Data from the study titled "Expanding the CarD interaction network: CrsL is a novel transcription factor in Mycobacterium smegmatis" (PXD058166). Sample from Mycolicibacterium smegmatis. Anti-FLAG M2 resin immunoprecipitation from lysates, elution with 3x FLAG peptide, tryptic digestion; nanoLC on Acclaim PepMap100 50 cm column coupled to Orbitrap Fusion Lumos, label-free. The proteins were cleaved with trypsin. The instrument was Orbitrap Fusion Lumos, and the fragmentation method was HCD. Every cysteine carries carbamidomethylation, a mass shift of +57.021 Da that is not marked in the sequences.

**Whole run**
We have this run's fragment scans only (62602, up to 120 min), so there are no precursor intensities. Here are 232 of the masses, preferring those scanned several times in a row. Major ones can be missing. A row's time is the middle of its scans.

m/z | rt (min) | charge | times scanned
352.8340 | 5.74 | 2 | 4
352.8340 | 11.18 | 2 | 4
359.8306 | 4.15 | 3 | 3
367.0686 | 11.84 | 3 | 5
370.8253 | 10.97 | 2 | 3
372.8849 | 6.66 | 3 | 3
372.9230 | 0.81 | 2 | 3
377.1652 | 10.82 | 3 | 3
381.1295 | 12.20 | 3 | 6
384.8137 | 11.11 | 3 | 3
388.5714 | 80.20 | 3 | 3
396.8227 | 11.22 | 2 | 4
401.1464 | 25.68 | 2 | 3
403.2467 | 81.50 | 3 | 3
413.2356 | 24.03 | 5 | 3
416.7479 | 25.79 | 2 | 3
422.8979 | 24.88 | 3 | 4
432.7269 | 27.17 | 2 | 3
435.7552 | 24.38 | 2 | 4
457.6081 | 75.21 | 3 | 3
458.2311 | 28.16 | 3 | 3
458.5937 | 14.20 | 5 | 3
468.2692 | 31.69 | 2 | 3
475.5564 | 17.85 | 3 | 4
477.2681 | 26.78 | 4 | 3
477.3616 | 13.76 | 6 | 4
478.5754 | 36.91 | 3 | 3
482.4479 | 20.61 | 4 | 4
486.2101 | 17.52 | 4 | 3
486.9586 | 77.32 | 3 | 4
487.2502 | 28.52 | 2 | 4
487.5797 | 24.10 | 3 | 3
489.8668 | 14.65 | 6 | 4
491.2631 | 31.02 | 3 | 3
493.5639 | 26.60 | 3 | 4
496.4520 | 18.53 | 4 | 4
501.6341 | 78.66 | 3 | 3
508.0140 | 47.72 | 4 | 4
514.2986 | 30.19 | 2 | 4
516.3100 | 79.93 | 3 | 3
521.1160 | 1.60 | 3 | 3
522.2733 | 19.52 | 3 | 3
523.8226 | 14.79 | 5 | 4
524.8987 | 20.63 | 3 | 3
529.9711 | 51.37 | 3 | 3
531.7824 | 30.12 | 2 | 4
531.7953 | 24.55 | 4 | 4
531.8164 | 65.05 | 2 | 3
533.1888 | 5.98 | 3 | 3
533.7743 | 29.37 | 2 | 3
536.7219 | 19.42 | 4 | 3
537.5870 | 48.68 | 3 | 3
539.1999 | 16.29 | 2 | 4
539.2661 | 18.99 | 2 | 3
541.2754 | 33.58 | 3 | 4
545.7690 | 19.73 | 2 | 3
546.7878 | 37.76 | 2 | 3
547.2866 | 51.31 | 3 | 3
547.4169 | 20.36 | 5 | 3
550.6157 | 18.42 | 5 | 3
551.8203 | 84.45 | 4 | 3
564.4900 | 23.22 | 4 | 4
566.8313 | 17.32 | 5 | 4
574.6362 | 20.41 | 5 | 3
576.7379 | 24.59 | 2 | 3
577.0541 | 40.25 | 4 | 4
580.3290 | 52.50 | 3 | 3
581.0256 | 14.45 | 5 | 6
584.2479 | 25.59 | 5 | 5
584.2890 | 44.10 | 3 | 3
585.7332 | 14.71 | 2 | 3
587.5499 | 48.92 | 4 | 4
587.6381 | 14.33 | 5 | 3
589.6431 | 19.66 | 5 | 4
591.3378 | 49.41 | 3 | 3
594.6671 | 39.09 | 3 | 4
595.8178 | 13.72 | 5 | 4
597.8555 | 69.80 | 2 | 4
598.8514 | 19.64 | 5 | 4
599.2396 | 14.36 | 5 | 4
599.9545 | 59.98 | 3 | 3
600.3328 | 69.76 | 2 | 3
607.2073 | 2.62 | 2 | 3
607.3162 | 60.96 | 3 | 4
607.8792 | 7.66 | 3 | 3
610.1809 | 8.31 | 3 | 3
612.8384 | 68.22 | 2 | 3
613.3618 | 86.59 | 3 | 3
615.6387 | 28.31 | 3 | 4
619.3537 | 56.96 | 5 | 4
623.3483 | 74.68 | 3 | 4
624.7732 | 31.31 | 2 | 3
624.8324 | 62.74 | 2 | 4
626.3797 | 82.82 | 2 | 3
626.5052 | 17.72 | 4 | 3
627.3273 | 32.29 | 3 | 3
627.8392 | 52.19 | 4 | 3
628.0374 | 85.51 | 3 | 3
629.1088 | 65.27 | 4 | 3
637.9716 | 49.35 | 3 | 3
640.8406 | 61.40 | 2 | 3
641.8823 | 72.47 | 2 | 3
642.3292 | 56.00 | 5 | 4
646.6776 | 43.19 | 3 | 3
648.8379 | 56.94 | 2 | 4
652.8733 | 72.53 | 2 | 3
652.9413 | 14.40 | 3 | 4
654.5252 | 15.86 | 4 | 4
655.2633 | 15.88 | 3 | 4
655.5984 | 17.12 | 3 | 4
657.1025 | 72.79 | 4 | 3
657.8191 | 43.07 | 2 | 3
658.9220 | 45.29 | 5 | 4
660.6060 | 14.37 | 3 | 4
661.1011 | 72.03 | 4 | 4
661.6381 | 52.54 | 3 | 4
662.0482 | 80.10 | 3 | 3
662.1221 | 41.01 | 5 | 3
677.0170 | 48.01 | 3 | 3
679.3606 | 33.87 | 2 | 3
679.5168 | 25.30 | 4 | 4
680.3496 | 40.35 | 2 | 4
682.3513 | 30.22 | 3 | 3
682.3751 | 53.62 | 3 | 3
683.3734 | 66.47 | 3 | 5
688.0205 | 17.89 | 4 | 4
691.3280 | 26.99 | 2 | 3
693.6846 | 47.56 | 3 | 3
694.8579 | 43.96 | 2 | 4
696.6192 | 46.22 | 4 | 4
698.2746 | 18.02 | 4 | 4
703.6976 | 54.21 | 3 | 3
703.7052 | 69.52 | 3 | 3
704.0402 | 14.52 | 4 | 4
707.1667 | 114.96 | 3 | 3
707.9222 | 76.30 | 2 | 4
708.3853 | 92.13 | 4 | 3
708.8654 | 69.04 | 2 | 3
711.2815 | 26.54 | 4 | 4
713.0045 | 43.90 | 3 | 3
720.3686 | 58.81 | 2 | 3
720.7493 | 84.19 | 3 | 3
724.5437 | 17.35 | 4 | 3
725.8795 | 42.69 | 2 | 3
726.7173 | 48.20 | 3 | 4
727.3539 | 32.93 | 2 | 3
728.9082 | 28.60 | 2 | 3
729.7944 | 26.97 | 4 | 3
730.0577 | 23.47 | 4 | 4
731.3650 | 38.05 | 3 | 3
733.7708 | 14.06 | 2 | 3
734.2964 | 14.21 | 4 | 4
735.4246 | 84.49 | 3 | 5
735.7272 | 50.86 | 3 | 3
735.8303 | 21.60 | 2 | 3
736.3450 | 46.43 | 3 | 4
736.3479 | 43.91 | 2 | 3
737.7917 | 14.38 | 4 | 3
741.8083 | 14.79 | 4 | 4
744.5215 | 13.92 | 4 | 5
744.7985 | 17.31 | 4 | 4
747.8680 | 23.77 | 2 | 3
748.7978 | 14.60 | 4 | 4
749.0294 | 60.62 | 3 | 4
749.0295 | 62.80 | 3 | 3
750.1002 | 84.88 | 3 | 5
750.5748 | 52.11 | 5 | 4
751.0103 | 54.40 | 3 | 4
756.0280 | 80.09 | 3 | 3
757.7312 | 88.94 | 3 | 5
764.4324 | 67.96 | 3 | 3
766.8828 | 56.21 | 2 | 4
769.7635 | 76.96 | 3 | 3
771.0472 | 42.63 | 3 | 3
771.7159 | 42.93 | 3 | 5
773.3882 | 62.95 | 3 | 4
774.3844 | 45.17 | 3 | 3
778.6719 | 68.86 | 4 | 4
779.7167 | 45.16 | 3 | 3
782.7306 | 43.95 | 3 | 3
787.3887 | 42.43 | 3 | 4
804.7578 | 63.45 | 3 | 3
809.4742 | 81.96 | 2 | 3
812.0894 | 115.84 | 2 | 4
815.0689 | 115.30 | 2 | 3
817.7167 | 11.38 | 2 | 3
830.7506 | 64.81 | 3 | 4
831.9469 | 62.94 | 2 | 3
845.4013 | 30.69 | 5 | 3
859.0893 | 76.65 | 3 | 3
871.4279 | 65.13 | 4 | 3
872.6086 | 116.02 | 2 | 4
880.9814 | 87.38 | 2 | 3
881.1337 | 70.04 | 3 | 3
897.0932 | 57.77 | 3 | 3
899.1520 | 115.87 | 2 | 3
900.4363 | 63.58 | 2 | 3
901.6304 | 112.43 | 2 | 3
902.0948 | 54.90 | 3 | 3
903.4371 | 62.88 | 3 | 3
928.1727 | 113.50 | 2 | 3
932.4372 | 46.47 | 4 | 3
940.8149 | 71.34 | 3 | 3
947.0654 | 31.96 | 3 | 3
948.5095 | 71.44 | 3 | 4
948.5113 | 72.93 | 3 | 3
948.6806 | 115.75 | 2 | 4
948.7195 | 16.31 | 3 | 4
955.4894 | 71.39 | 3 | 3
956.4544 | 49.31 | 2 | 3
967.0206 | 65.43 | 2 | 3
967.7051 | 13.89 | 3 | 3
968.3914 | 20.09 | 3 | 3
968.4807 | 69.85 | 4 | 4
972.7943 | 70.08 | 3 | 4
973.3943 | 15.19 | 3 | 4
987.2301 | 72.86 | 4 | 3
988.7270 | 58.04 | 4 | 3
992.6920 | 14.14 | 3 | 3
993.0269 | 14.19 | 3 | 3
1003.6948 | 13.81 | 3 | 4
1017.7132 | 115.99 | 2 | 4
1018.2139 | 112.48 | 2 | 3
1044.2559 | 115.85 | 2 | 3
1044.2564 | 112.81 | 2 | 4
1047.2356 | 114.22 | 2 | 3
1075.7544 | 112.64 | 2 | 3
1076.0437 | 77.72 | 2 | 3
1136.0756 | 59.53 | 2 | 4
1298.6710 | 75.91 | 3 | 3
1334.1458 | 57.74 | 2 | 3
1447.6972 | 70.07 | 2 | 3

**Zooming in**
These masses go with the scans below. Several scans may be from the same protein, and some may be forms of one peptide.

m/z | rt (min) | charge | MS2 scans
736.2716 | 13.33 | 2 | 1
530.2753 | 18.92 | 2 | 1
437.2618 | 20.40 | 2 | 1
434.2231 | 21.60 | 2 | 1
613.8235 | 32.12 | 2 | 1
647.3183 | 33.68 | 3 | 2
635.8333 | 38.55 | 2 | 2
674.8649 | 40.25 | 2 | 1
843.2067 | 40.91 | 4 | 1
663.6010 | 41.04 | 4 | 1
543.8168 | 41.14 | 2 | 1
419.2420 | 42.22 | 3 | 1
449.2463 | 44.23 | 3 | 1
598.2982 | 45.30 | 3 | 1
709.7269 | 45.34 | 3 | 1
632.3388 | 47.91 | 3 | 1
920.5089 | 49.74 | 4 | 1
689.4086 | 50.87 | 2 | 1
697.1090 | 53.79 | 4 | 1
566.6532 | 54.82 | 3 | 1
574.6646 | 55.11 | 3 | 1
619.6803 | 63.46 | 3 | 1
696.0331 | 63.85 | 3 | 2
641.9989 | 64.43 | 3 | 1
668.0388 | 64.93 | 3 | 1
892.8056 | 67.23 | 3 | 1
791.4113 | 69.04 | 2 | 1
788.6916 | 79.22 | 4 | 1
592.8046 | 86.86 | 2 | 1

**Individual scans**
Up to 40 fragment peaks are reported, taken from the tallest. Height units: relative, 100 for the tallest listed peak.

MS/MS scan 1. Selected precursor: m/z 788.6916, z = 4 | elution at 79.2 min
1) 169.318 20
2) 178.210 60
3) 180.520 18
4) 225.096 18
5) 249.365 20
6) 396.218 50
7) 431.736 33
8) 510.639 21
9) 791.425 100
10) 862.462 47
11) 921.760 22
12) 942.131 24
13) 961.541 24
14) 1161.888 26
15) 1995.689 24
Match: AGMIGLAEALAPVLADKGITINAVAPGFIETK (60%)
Source protein: 3-oxoacyl-acyl-carrier protein reductase FabG4 (fabG4, I7G1P3), if the peptide is right
Marked peaks: 396.218 = y7^2; 431.736 = y8^2; 791.425 = y7; 862.462 = y8; 961.541 = y9

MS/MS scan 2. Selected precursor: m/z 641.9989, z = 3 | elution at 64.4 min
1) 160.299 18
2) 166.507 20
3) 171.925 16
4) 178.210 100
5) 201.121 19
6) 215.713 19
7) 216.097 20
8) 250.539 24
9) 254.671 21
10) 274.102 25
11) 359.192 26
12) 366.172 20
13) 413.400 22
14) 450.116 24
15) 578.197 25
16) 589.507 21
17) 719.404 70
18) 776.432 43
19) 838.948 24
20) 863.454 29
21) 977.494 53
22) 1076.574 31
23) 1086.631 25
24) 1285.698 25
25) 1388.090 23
Match: ASDLFSQVVNSGPGSFLAK (90%)
Source protein: 3-oxoacyl-acyl-carrier protein reductase FabG4 (fabG4, I7G1P3)
Marked peaks: 201.121 = y2-NH3; 274.102 = b3; 719.404 = y7; 776.432 = y8; 863.454 = y9; 977.494 = y10; 1076.574 = y11; 1285.698 = y13-H2O

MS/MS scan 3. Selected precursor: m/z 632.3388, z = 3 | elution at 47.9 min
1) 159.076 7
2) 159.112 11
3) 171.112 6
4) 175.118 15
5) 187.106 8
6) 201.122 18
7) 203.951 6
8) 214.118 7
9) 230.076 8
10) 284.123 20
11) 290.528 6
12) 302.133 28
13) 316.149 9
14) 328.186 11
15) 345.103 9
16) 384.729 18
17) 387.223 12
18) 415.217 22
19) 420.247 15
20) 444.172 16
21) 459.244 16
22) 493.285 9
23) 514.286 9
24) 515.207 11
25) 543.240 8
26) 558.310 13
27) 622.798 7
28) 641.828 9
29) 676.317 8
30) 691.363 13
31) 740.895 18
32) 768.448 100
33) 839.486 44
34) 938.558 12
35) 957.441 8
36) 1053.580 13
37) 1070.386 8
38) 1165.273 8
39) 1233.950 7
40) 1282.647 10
Match: VSDIVVNDDVAPIVFHR (99%)
Source protein: NADH-fmn oxidoreductase (MSMEG_0415, A0QPJ0)
Marked peaks: 159.112 = a2; 171.112 = int VA; 175.118 = y1; 187.106 = b2; 214.118 = int VN; 230.076 = int ND; 284.123 = b3-H2O; 302.133 = b3; 316.149 = int SDI; 328.186 = int DIV; 345.103 = int NDD; 384.729 = y6^2; 387.223 = a4; 415.217 = b4; 420.247 = y7^2; 444.172 = int VNDD; 459.244 = y3; 514.286 = b5; 558.310 = y4; 641.828 = y11^2; 691.363 = y12^2; 740.895 = y13^2; 768.448 = y6; 839.486 = y7; 938.558 = y8; 957.441 = b9; 1053.580 = y9; 1282.647 = y11

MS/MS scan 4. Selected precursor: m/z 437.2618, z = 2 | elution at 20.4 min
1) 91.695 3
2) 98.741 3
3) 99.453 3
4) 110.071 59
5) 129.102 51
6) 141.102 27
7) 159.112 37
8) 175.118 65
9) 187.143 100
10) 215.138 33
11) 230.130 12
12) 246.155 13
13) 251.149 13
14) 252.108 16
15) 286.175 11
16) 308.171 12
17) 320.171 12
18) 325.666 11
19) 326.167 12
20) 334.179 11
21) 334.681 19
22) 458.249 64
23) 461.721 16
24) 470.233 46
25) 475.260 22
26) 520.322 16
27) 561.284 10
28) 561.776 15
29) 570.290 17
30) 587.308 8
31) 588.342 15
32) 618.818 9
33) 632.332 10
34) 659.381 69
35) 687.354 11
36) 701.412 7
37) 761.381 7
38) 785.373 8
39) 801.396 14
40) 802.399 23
Match: TIAITGAAR (99%)
Source protein: Oxidoreductase YqjQ (MSMEG_0771, A0QQI9)
Marked peaks: 175.118 = y1; 187.143 = a2; 215.138 = b2; 246.155 = y2; 286.175 = b3; 475.260 = y5; 588.342 = y6; 659.381 = y7

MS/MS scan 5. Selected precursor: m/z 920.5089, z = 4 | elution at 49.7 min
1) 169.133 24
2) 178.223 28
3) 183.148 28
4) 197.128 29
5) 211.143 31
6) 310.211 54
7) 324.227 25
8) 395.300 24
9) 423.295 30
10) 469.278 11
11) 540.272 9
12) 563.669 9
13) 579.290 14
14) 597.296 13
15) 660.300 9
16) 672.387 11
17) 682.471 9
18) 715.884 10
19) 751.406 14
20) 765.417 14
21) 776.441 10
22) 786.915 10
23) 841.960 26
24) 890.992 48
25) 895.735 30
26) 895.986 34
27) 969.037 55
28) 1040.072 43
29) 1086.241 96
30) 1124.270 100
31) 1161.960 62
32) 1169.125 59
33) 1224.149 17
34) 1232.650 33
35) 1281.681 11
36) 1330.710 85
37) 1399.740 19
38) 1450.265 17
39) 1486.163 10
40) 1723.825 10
Match: VPLIGSTITHPVQGEAAAGVVMLRPASPGTGVIAGGAAR (90%)
Source protein: Small ribosomal subunit protein uS5 (rpsE, A0QSG6)
Marked peaks: 169.133 = a2; 183.148 = int PL-CO; 197.128 = b2; 211.143 = int PL; 310.211 = b3; 324.227 = int PLI; 395.300 = a4; 423.295 = b4; 672.387 = b13^2; 765.417 = b15^2; 890.992 = y19^2; 895.735 = y38^4; 895.986 = y38^4+i; 969.037 = y21^2; 1040.072 = y23^2; 1086.241 = y35^3; 1224.149 = y27-NH3^2; 1232.650 = y27^2; 1281.681 = y15; 1330.710 = y29^2

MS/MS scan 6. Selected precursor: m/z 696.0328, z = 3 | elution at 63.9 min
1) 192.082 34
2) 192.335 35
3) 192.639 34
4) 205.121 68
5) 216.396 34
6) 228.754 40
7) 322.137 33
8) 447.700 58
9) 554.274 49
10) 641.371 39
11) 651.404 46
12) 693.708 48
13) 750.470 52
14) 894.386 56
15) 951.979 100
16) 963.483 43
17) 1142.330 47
Match: LPLDVLVVASANPEDYTNR (60%)
Source protein: Magnesium chelatase (MSMEG_5512, A0R3L1), if the peptide is right
Marked peaks: 447.700 = y7^2; 651.404 = b6; 750.470 = b7; 894.386 = y7

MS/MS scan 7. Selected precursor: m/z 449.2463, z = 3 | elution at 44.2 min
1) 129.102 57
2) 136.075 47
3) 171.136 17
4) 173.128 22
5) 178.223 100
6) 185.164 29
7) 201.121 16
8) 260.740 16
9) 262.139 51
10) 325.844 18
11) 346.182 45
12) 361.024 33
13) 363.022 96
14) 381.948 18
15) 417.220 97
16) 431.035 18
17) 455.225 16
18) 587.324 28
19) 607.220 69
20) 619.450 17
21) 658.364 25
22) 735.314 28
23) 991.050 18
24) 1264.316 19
Match: VIGLSSMAGIAGNR (90%)
Source protein: 3-oxoacyl-acyl-carrier protein reductase FabG4 (fabG4, I7G1P3)
Marked peaks: 185.164 = a2; 346.182 = y3; 417.220 = y4; 587.324 = y6; 658.364 = y7

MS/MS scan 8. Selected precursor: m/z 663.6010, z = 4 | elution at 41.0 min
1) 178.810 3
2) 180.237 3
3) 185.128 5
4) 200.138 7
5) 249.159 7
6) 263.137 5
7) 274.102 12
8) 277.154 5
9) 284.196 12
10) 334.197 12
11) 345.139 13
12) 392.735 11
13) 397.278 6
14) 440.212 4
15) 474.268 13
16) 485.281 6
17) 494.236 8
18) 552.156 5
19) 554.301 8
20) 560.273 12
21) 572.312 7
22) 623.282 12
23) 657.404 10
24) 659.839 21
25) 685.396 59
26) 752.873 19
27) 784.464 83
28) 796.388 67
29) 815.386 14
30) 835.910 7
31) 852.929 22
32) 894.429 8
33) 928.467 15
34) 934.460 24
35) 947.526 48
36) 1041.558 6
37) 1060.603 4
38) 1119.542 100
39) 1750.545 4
Match: RGATVSLVYLSADAKPGATGLESTMR (90%)
Source protein: 3-oxoacyl-acyl-carrier protein reductase FabG4 (fabG4, I7G1P3)
Marked peaks: 200.138 = int AK; 249.159 = int YL-CO; 263.137 = int VY; 274.102 = int SAD; 277.154 = int YL; 334.197 = b7-H2O^2; 345.139 = int SADA; 392.735 = b8^2; 474.268 = b9^2; 485.281 = b5; 494.236 = y4; 554.301 = b6-H2O; 560.273 = y11^2; 572.312 = b6; 623.282 = y5; 657.404 = a7; 659.839 = y13^2; 685.396 = b7; 752.873 = y15^2; 784.464 = b8; 796.388 = y16^2; 852.929 = y17^2; 894.429 = y8; 934.460 = y18^2; 947.526 = b9; 1060.603 = b10; 1119.542 = y11

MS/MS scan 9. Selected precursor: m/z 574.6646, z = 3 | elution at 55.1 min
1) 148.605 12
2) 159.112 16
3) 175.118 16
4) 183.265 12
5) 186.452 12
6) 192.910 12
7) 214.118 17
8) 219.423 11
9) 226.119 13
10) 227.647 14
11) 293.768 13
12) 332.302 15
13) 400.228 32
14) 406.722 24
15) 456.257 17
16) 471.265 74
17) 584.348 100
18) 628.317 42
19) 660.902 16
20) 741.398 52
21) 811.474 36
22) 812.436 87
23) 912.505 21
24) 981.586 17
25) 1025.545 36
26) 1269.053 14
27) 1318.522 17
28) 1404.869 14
Match: RWDAVIAVNLLAPQR (99%)
Source protein: 3-oxoacyl-acyl-carrier protein reductase FabG4 (fabG4, I7G1P3)
Marked peaks: 175.118 = y1; 214.118 = int VN; 226.119 = int PQ; 400.228 = y3; 406.722 = b7^2; 456.257 = b8^2; 471.265 = y4; 584.348 = y5; 628.317 = b5; 741.398 = b6; 811.474 = y7; 812.436 = b7; 981.586 = y9; 1025.545 = b9

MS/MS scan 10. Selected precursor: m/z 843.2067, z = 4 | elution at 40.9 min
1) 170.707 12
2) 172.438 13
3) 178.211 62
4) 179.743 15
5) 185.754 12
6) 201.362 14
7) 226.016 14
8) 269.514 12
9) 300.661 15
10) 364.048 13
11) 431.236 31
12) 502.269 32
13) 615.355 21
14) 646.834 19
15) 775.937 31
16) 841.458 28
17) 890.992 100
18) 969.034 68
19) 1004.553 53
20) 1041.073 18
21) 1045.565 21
Match: IGSTITHPVQGEAAAGVVMLRPASPGTGVIAGGAAR (60%)
Source protein: Small ribosomal subunit protein uS5 (rpsE, A0QSG6), if the peptide is right
Marked peaks: 431.236 = y5; 502.269 = y6; 615.355 = y7; 775.937 = y17^2; 841.458 = y18^2; 890.992 = y19^2; 969.034 = y21^2; 1004.553 = y22^2

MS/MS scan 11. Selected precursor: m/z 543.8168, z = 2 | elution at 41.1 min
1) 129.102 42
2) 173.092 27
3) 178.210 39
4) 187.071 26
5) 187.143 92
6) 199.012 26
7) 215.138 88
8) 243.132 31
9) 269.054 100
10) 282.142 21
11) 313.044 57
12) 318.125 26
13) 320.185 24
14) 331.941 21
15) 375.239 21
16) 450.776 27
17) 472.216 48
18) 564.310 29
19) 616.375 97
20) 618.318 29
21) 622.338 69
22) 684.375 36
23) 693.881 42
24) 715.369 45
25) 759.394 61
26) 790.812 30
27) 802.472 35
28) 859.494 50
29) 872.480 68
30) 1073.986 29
Match: not identified

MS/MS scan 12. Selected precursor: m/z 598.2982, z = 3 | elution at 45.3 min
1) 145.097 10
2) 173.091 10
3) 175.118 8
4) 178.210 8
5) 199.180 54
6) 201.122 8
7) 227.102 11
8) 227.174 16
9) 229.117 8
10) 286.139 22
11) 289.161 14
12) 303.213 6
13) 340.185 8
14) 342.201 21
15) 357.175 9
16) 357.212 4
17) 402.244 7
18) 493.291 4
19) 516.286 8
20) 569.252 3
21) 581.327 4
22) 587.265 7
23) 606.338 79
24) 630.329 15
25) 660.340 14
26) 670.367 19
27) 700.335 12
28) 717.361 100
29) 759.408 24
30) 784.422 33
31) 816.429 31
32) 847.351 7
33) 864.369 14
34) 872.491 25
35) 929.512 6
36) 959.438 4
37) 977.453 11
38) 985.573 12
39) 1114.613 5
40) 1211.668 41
Match: TALADDYNLVSNNIGGR (99%)
Source protein: 3-oxoacyl-acyl-carrier protein reductase FabG4 (fabG4, I7G1P3)
Marked peaks: 145.097 = a2; 173.091 = b2; 175.118 = y1; 289.161 = y3; 357.212 = b4; 402.244 = y4; 516.286 = y5; 569.252 = b6-H2O; 587.265 = b6; 630.329 = y6; 700.335 = y7-NH3; 717.361 = y7; 816.429 = y8; 847.351 = b8-NH3; 864.369 = b8; 929.512 = y9; 959.438 = b9-H2O; 977.453 = b9
Probable second peptide in the scan: LIDLGAPEIIVNNEKR/3 at m/z 598.68, with 227.174 = b2; 303.213 = y2; 342.201 = b3; 660.340 = y5; 759.408 = y6; 872.491 = y7; 985.573 = y8; 1114.613 = y9; 1211.668 = y10

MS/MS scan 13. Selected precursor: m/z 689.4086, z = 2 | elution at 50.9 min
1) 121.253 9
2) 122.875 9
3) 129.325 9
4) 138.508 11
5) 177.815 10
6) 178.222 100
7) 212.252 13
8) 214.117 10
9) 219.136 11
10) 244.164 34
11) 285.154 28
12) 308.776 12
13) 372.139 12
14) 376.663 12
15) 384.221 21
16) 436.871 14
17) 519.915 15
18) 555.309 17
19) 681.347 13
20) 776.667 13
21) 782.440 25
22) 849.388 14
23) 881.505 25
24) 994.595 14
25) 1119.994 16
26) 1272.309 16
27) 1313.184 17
Match: GINVLVINPVDPK (99%)
Source protein: Periplasmic binding protein/LacI transcriptional regulator (MSMEI_3018, I7G195)
Marked peaks: 244.164 = y2; 285.154 = b3; 384.221 = b4; 555.309 = y5; 782.440 = y7; 881.505 = y8; 994.595 = y9

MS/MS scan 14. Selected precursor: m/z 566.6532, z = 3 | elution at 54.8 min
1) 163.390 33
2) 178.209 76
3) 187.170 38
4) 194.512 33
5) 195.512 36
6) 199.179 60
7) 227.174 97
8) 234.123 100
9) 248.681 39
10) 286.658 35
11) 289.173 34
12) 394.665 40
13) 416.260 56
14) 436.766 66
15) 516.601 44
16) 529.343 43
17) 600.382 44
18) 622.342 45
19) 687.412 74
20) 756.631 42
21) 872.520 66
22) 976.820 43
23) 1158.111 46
Match: LLLPSAADTESALLQR (90%)
Source protein: DNA polymerase III subunit gamma/tau (dnaX, I7GFL4)
Marked peaks: 199.179 = a2; 227.174 = b2; 416.260 = y3; 529.343 = y4; 600.382 = y5; 687.412 = y6

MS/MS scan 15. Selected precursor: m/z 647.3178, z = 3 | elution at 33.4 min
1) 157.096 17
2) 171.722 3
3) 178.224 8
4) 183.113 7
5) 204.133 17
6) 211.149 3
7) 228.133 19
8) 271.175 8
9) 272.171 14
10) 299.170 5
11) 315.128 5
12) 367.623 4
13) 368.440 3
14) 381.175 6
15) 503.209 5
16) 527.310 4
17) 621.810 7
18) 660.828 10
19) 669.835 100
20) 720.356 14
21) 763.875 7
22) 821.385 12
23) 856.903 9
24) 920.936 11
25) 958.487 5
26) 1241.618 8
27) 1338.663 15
Match: VGAADSTPPADWDKPLDGK (99%)
Source protein: 3-oxoacyl-acyl-carrier protein reductase FabG4 (fabG4, I7G1P3)
Marked peaks: 157.096 = b2; 204.133 = y2; 228.133 = b3; 271.175 = a4; 299.170 = b4; 315.128 = int GAAD; 381.175 = int PPAD; 660.828 = y12-H2O^2; 669.835 = y12^2; 720.356 = y13^2; 763.875 = y14^2; 821.385 = y15^2; 856.903 = y16^2; 920.936 = y18^2; 958.487 = y8; 1241.618 = y11; 1338.663 = y12

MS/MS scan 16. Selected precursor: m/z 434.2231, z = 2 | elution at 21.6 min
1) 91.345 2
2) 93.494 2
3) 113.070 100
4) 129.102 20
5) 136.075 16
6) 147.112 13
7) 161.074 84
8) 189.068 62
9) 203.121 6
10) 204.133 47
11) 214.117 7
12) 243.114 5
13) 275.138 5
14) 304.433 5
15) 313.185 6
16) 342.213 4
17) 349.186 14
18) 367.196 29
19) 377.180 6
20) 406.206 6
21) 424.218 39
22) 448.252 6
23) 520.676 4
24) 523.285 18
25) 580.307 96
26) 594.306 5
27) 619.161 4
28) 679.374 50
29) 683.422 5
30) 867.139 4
Match: GMVGVGYGK (99%)
Source protein: Small ribosomal subunit protein uS5 (rpsE, A0QSG6)
Marked peaks: 129.102 = y1-H2O; 136.075 = immonium Y; 147.112 = y1; 161.074 = a2; 189.068 = b2; 204.133 = y2; 214.117 = int GVG; 313.185 = int VGVG; 349.186 = y3-H2O; 367.196 = y3; 377.180 = int GVGY; 406.206 = y4-H2O; 424.218 = y4; 523.285 = y5; 580.307 = y6; 679.374 = y7

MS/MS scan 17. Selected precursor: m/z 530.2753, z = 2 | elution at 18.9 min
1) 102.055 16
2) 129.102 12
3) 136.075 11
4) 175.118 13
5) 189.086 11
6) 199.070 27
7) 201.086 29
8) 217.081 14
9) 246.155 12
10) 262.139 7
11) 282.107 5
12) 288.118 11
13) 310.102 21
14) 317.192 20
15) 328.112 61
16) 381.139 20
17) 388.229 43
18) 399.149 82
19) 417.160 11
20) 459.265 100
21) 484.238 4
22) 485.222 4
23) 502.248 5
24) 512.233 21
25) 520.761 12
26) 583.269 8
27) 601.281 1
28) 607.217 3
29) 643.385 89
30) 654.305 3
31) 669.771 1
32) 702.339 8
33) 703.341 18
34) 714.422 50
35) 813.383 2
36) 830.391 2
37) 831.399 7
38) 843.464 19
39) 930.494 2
Match: ESEALAAAAAR (99%)
Source protein: Small ribosomal subunit protein uS5 (rpsE, A0QSG6)
Marked peaks: 102.055 = a1; 175.118 = y1; 189.086 = a2; 199.070 = b2-H2O; 201.086 = int EA; 217.081 = b2; 246.155 = y2; 288.118 = int SEA; 317.192 = y3; 328.112 = b3-H2O; 388.229 = y4; 399.149 = b4-H2O; 417.160 = b4; 459.265 = y5; 512.233 = b5-H2O; 583.269 = b6-H2O; 601.281 = b6; 643.385 = y7; 654.305 = b7-H2O; 714.422 = y8; 843.464 = y9; 930.494 = y10

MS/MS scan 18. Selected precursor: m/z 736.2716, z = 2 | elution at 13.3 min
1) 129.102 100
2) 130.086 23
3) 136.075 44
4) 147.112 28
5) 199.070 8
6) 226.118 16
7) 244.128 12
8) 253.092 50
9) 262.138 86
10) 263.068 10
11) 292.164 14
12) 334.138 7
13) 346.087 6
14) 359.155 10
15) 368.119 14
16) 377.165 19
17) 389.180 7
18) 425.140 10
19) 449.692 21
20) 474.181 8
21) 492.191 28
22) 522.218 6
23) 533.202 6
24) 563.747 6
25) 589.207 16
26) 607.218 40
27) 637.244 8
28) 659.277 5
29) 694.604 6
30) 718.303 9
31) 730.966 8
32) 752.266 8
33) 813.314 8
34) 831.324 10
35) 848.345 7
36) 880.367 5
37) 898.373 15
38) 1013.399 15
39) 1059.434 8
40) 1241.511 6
Match: unidentified

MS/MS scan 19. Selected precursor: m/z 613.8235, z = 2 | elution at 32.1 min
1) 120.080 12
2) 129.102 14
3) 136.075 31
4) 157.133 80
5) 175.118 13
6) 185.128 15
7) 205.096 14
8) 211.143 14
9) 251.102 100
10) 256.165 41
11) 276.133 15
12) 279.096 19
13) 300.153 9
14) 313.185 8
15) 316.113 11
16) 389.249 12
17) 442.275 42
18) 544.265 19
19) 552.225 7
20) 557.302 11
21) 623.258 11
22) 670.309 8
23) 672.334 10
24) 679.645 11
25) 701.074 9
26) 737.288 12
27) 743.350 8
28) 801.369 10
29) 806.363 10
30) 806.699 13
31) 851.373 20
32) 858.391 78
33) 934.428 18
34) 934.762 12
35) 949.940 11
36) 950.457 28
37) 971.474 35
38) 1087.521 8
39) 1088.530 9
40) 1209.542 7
Match: AAILGEDDPVAR (99%)
Source protein: Magnesium chelatase (MSMEG_5512, A0R3L1)
Marked peaks: 175.118 = y1; 256.165 = b3; 300.153 = int LGE; 442.275 = y4; 557.302 = y5; 672.334 = y6; 801.369 = y7; 858.391 = y8; 971.474 = y9

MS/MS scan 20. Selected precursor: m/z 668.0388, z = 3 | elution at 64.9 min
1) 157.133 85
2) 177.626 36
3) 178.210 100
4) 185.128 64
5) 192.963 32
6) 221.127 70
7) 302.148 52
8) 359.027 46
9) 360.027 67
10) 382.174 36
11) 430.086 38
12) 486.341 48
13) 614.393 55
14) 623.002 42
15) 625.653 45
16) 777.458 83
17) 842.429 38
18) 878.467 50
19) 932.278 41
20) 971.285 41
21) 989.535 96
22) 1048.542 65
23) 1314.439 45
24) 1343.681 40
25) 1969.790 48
Match: not identified

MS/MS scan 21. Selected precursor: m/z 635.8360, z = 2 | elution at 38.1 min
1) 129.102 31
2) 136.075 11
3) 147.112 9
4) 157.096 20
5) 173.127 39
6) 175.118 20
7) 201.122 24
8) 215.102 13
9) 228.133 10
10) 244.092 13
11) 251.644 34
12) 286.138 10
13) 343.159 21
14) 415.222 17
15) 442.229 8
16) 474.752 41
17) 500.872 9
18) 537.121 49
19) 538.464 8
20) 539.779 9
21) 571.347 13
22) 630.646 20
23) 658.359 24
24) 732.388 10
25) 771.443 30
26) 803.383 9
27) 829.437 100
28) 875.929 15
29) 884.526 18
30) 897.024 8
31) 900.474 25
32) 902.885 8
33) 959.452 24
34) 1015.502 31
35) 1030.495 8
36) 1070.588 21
Match: GVVDAPTDVLER (99%)
Source protein: DNA polymerase III subunit gamma/tau (dnaX, I7GFL4)
Marked peaks: 129.102 = a2; 157.096 = b2; 175.118 = y1; 286.138 = int VDA; 415.222 = y7^2; 442.229 = b5; 732.388 = y6; 829.437 = y7; 900.474 = y8; 1015.502 = y9
Probable second peptide in the scan: TVGELIQNQIR/2 at m/z 635.86, with 201.122 = b2; 658.359 = y5; 771.443 = y6; 884.526 = y7; 1070.588 = y9

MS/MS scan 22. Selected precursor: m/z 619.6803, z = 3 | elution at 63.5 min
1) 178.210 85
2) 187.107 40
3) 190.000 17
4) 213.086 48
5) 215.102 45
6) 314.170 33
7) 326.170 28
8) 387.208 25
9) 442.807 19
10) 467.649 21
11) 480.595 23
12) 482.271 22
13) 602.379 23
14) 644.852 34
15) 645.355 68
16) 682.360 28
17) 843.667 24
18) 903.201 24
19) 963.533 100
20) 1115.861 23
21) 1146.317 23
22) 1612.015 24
Match: DVVAALPDLPAIDAIAHR (90%)
Source protein: Magnesium chelatase (MSMEG_5512, A0R3L1)
Marked peaks: 187.107 = a2; 215.102 = b2; 314.170 = b3; 326.170 = int LPD; 482.271 = y9^2; 644.852 = y12^2; 682.360 = y6; 963.533 = y9

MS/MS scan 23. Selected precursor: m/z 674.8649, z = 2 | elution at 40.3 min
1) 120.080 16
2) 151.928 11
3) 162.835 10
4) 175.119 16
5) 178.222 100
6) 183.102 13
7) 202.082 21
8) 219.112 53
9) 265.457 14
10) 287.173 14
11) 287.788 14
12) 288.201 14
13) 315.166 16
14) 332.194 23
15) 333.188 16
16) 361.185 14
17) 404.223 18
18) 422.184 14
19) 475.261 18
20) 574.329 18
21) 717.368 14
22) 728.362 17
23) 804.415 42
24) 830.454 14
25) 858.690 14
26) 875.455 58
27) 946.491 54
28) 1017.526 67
Match: FAIAAAETVAASAR (99%)
Source protein: Magnesium chelatase (MSMEG_5512, A0R3L1)
Marked peaks: 120.080 = immonium F; 175.119 = y1; 219.112 = b2; 332.194 = b3; 333.188 = y3; 404.223 = y4; 475.261 = y5; 574.329 = y6; 804.415 = y8; 875.455 = y9; 946.491 = y10; 1017.526 = y11

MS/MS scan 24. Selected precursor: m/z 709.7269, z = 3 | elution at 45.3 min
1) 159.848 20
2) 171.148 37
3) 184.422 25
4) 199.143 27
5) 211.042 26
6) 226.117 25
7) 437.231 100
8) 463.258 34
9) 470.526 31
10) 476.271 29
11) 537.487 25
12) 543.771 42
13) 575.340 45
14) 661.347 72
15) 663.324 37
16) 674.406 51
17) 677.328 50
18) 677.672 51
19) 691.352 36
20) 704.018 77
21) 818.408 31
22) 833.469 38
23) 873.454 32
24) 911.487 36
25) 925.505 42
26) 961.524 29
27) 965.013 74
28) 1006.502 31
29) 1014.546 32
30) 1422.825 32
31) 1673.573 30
Match: VVIGDRDVALQESAVVELSK (90%)
Source protein: Oxidoreductase YqjQ (MSMEG_0771, A0QQI9)
Marked peaks: 171.148 = a2; 199.143 = b2; 463.258 = b9^2; 476.271 = y4; 575.340 = y5; 674.406 = y6; 925.505 = b9; 961.524 = y9; 965.013 = y18^2; 1014.546 = y19^2

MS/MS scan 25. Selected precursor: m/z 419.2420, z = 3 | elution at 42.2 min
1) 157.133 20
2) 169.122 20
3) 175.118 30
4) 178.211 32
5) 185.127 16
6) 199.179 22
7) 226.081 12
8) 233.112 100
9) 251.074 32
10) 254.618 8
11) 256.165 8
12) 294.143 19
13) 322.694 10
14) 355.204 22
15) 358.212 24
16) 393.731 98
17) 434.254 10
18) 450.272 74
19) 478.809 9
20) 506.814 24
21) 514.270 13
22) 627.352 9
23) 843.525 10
Match: ENLLAALAERR (99%)
Source protein: Magnesium chelatase (MSMEG_5512, A0R3L1)
Marked peaks: 157.133 = int LA-CO; 175.118 = y1; 185.127 = int LA; 226.081 = b2-H2O; 256.165 = int LAA; 322.694 = y5^2; 358.212 = y6^2; 393.731 = y7^2; 450.272 = y8^2; 506.814 = y9^2; 514.270 = y4-NH3; 627.352 = y5-NH3

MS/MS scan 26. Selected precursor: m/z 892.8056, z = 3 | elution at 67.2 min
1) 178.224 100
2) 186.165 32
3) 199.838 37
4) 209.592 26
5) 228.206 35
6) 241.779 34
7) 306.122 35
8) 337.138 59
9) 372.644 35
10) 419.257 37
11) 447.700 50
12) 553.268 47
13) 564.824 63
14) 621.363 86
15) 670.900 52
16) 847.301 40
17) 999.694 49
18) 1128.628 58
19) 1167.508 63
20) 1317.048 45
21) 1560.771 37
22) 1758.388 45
Match: GYTLRLPLDVLVVASANPEDYTNR (60%)
Source protein: Magnesium chelatase (MSMEG_5512, A0R3L1), if the peptide is right
Marked peaks: 447.700 = y7^2; 553.268 = y4; 564.824 = b10^2; 621.363 = b11^2; 670.900 = b12^2; 1128.628 = b10

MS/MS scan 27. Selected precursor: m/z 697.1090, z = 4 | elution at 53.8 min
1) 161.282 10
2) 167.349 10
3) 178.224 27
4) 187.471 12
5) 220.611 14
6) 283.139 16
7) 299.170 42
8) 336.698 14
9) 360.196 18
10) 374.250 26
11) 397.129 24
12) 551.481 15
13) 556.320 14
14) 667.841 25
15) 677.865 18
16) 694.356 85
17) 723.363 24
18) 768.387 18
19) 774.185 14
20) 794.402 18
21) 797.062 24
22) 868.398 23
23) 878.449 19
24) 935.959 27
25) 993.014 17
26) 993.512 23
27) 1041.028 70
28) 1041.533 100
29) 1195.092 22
Match: LGQVSGYPLDVTDRESFATFLDKAR (60%)
Source protein: Oxidoreductase YqjQ (MSMEG_0771, A0QQI9), if the peptide is right
Marked peaks: 299.170 = b3; 374.250 = y3; 694.356 = y18^3; 878.449 = y15^2; 935.959 = y16^2; 1041.028 = y18^2; 1041.533 = y18^2+i

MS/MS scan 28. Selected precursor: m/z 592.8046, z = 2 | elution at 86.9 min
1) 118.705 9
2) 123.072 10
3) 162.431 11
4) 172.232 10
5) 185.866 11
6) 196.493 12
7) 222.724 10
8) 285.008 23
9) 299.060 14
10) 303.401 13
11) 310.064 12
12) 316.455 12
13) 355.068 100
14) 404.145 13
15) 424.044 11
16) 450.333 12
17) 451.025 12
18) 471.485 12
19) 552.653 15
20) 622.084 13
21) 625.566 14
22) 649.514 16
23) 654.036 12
Match: no reliable match

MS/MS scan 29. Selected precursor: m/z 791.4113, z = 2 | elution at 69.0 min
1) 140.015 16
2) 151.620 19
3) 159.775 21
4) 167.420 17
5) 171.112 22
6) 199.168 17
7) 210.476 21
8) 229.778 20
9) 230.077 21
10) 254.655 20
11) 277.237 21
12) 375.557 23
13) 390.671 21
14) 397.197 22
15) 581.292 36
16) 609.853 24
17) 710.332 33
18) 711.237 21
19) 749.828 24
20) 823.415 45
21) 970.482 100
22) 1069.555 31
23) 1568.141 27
Match: LGLDNVFLEFDTAK (90%)
Source protein: Oxidoreductase YqjQ (MSMEG_0771, A0QQI9)
Marked peaks: 171.112 = b2; 230.077 = int DN; 581.292 = y5; 710.332 = y6; 823.415 = y7; 970.482 = y8; 1069.555 = y9

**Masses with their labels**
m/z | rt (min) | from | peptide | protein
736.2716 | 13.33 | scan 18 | not assigned | -
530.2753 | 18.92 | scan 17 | ESEALAAAAAR | rpsE
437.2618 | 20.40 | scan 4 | TIAITGAAR | Oxidoreductase YqjQ (A0QQI9)
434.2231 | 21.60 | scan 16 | GMVGVGYGK | rpsE
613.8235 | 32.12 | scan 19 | AAILGEDDPVAR | Magnesium chelatase (A0R3L1)
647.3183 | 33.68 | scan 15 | VGAADSTPPADWDKPLDGK | fabG4
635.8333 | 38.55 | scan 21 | GVVDAPTDVLER | dnaX
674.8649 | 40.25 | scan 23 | FAIAAAETVAASAR | Magnesium chelatase (A0R3L1)
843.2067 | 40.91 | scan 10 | IGSTITHPVQGEAAAGVVMLRPASPGTGVIAGGAAR (uncertain) | rpsE, if the peptide is right
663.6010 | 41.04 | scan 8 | RGATVSLVYLSADAKPGATGLESTMR | fabG4
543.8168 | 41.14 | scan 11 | not assigned | -
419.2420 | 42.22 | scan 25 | ENLLAALAERR | Magnesium chelatase (A0R3L1)
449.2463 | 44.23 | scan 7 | VIGLSSMAGIAGNR | fabG4
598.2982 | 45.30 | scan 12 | TALADDYNLVSNNIGGR | fabG4
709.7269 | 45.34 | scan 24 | VVIGDRDVALQESAVVELSK | Oxidoreductase YqjQ (A0QQI9)
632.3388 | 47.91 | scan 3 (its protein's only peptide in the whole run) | VSDIVVNDDVAPIVFHR | NADH-fmn oxidoreductase (A0QPJ0) (rests on one peptide)
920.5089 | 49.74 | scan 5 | VPLIGSTITHPVQGEAAAGVVMLRPASPGTGVIAGGAAR | rpsE
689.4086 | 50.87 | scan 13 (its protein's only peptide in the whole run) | GINVLVINPVDPK | Periplasmic binding protein/LacI transcriptional regulator (I7G195) (rests on one peptide)
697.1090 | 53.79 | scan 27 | LGQVSGYPLDVTDRESFATFLDKAR (uncertain) | Oxidoreductase YqjQ (A0QQI9), if the peptide is right
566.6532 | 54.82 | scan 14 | LLLPSAADTESALLQR | dnaX
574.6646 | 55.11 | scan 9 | RWDAVIAVNLLAPQR | fabG4
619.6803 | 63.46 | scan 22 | DVVAALPDLPAIDAIAHR | Magnesium chelatase (A0R3L1)
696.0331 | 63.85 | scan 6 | LPLDVLVVASANPEDYTNR (uncertain) | Magnesium chelatase (A0R3L1), if the peptide is right
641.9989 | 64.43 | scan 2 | ASDLFSQVVNSGPGSFLAK | fabG4
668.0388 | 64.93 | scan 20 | not assigned | -
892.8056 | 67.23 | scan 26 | GYTLRLPLDVLVVASANPEDYTNR (uncertain) | Magnesium chelatase (A0R3L1), if the peptide is right
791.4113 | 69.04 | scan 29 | LGLDNVFLEFDTAK | Oxidoreductase YqjQ (A0QQI9)
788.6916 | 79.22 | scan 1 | AGMIGLAEALAPVLADKGITINAVAPGFIETK (uncertain) | fabG4, if the peptide is right
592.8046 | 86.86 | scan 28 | not assigned | -

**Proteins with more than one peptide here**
- Scans 2, 7, 8, 9, 12 and 15: 6 peptides of 3-oxoacyl-acyl-carrier protein reductase FabG4 (fabG4, I7G1P3). These scans cover residues 2-20, 58-74, 150-175, 192-210, 307-321 and 338-351 of its 450 residues. Scan 1 may belong here too.
- Scans 4, 24 and 29: 3 peptides of Oxidoreductase YqjQ (MSMEG_0771, A0QQI9). These scans cover residues 8-16, 33-52 and 253-266 of its 286 residues. Scan 27 may belong here too.
- Scans 5, 16 and 17: 3 peptides of Small ribosomal subunit protein uS5 (rpsE, A0QSG6). These scans cover residues 69-77, 99-137 and 200-210 of its 214 residues. Scan 10 may belong here too.
- Scans 14 and 21: 2 peptides of DNA polymerase III subunit gamma/tau (dnaX, I7GFL4). These scans cover residues 309-320 and 364-379 of its 665 residues.
- Scans 19, 22, 23 and 25: 4 peptides of Magnesium chelatase (MSMEG_5512, A0R3L1). These scans cover residues 31-41, 306-319, 322-333 and 406-423 of its 461 residues. Scans 6 and 26 may belong here too.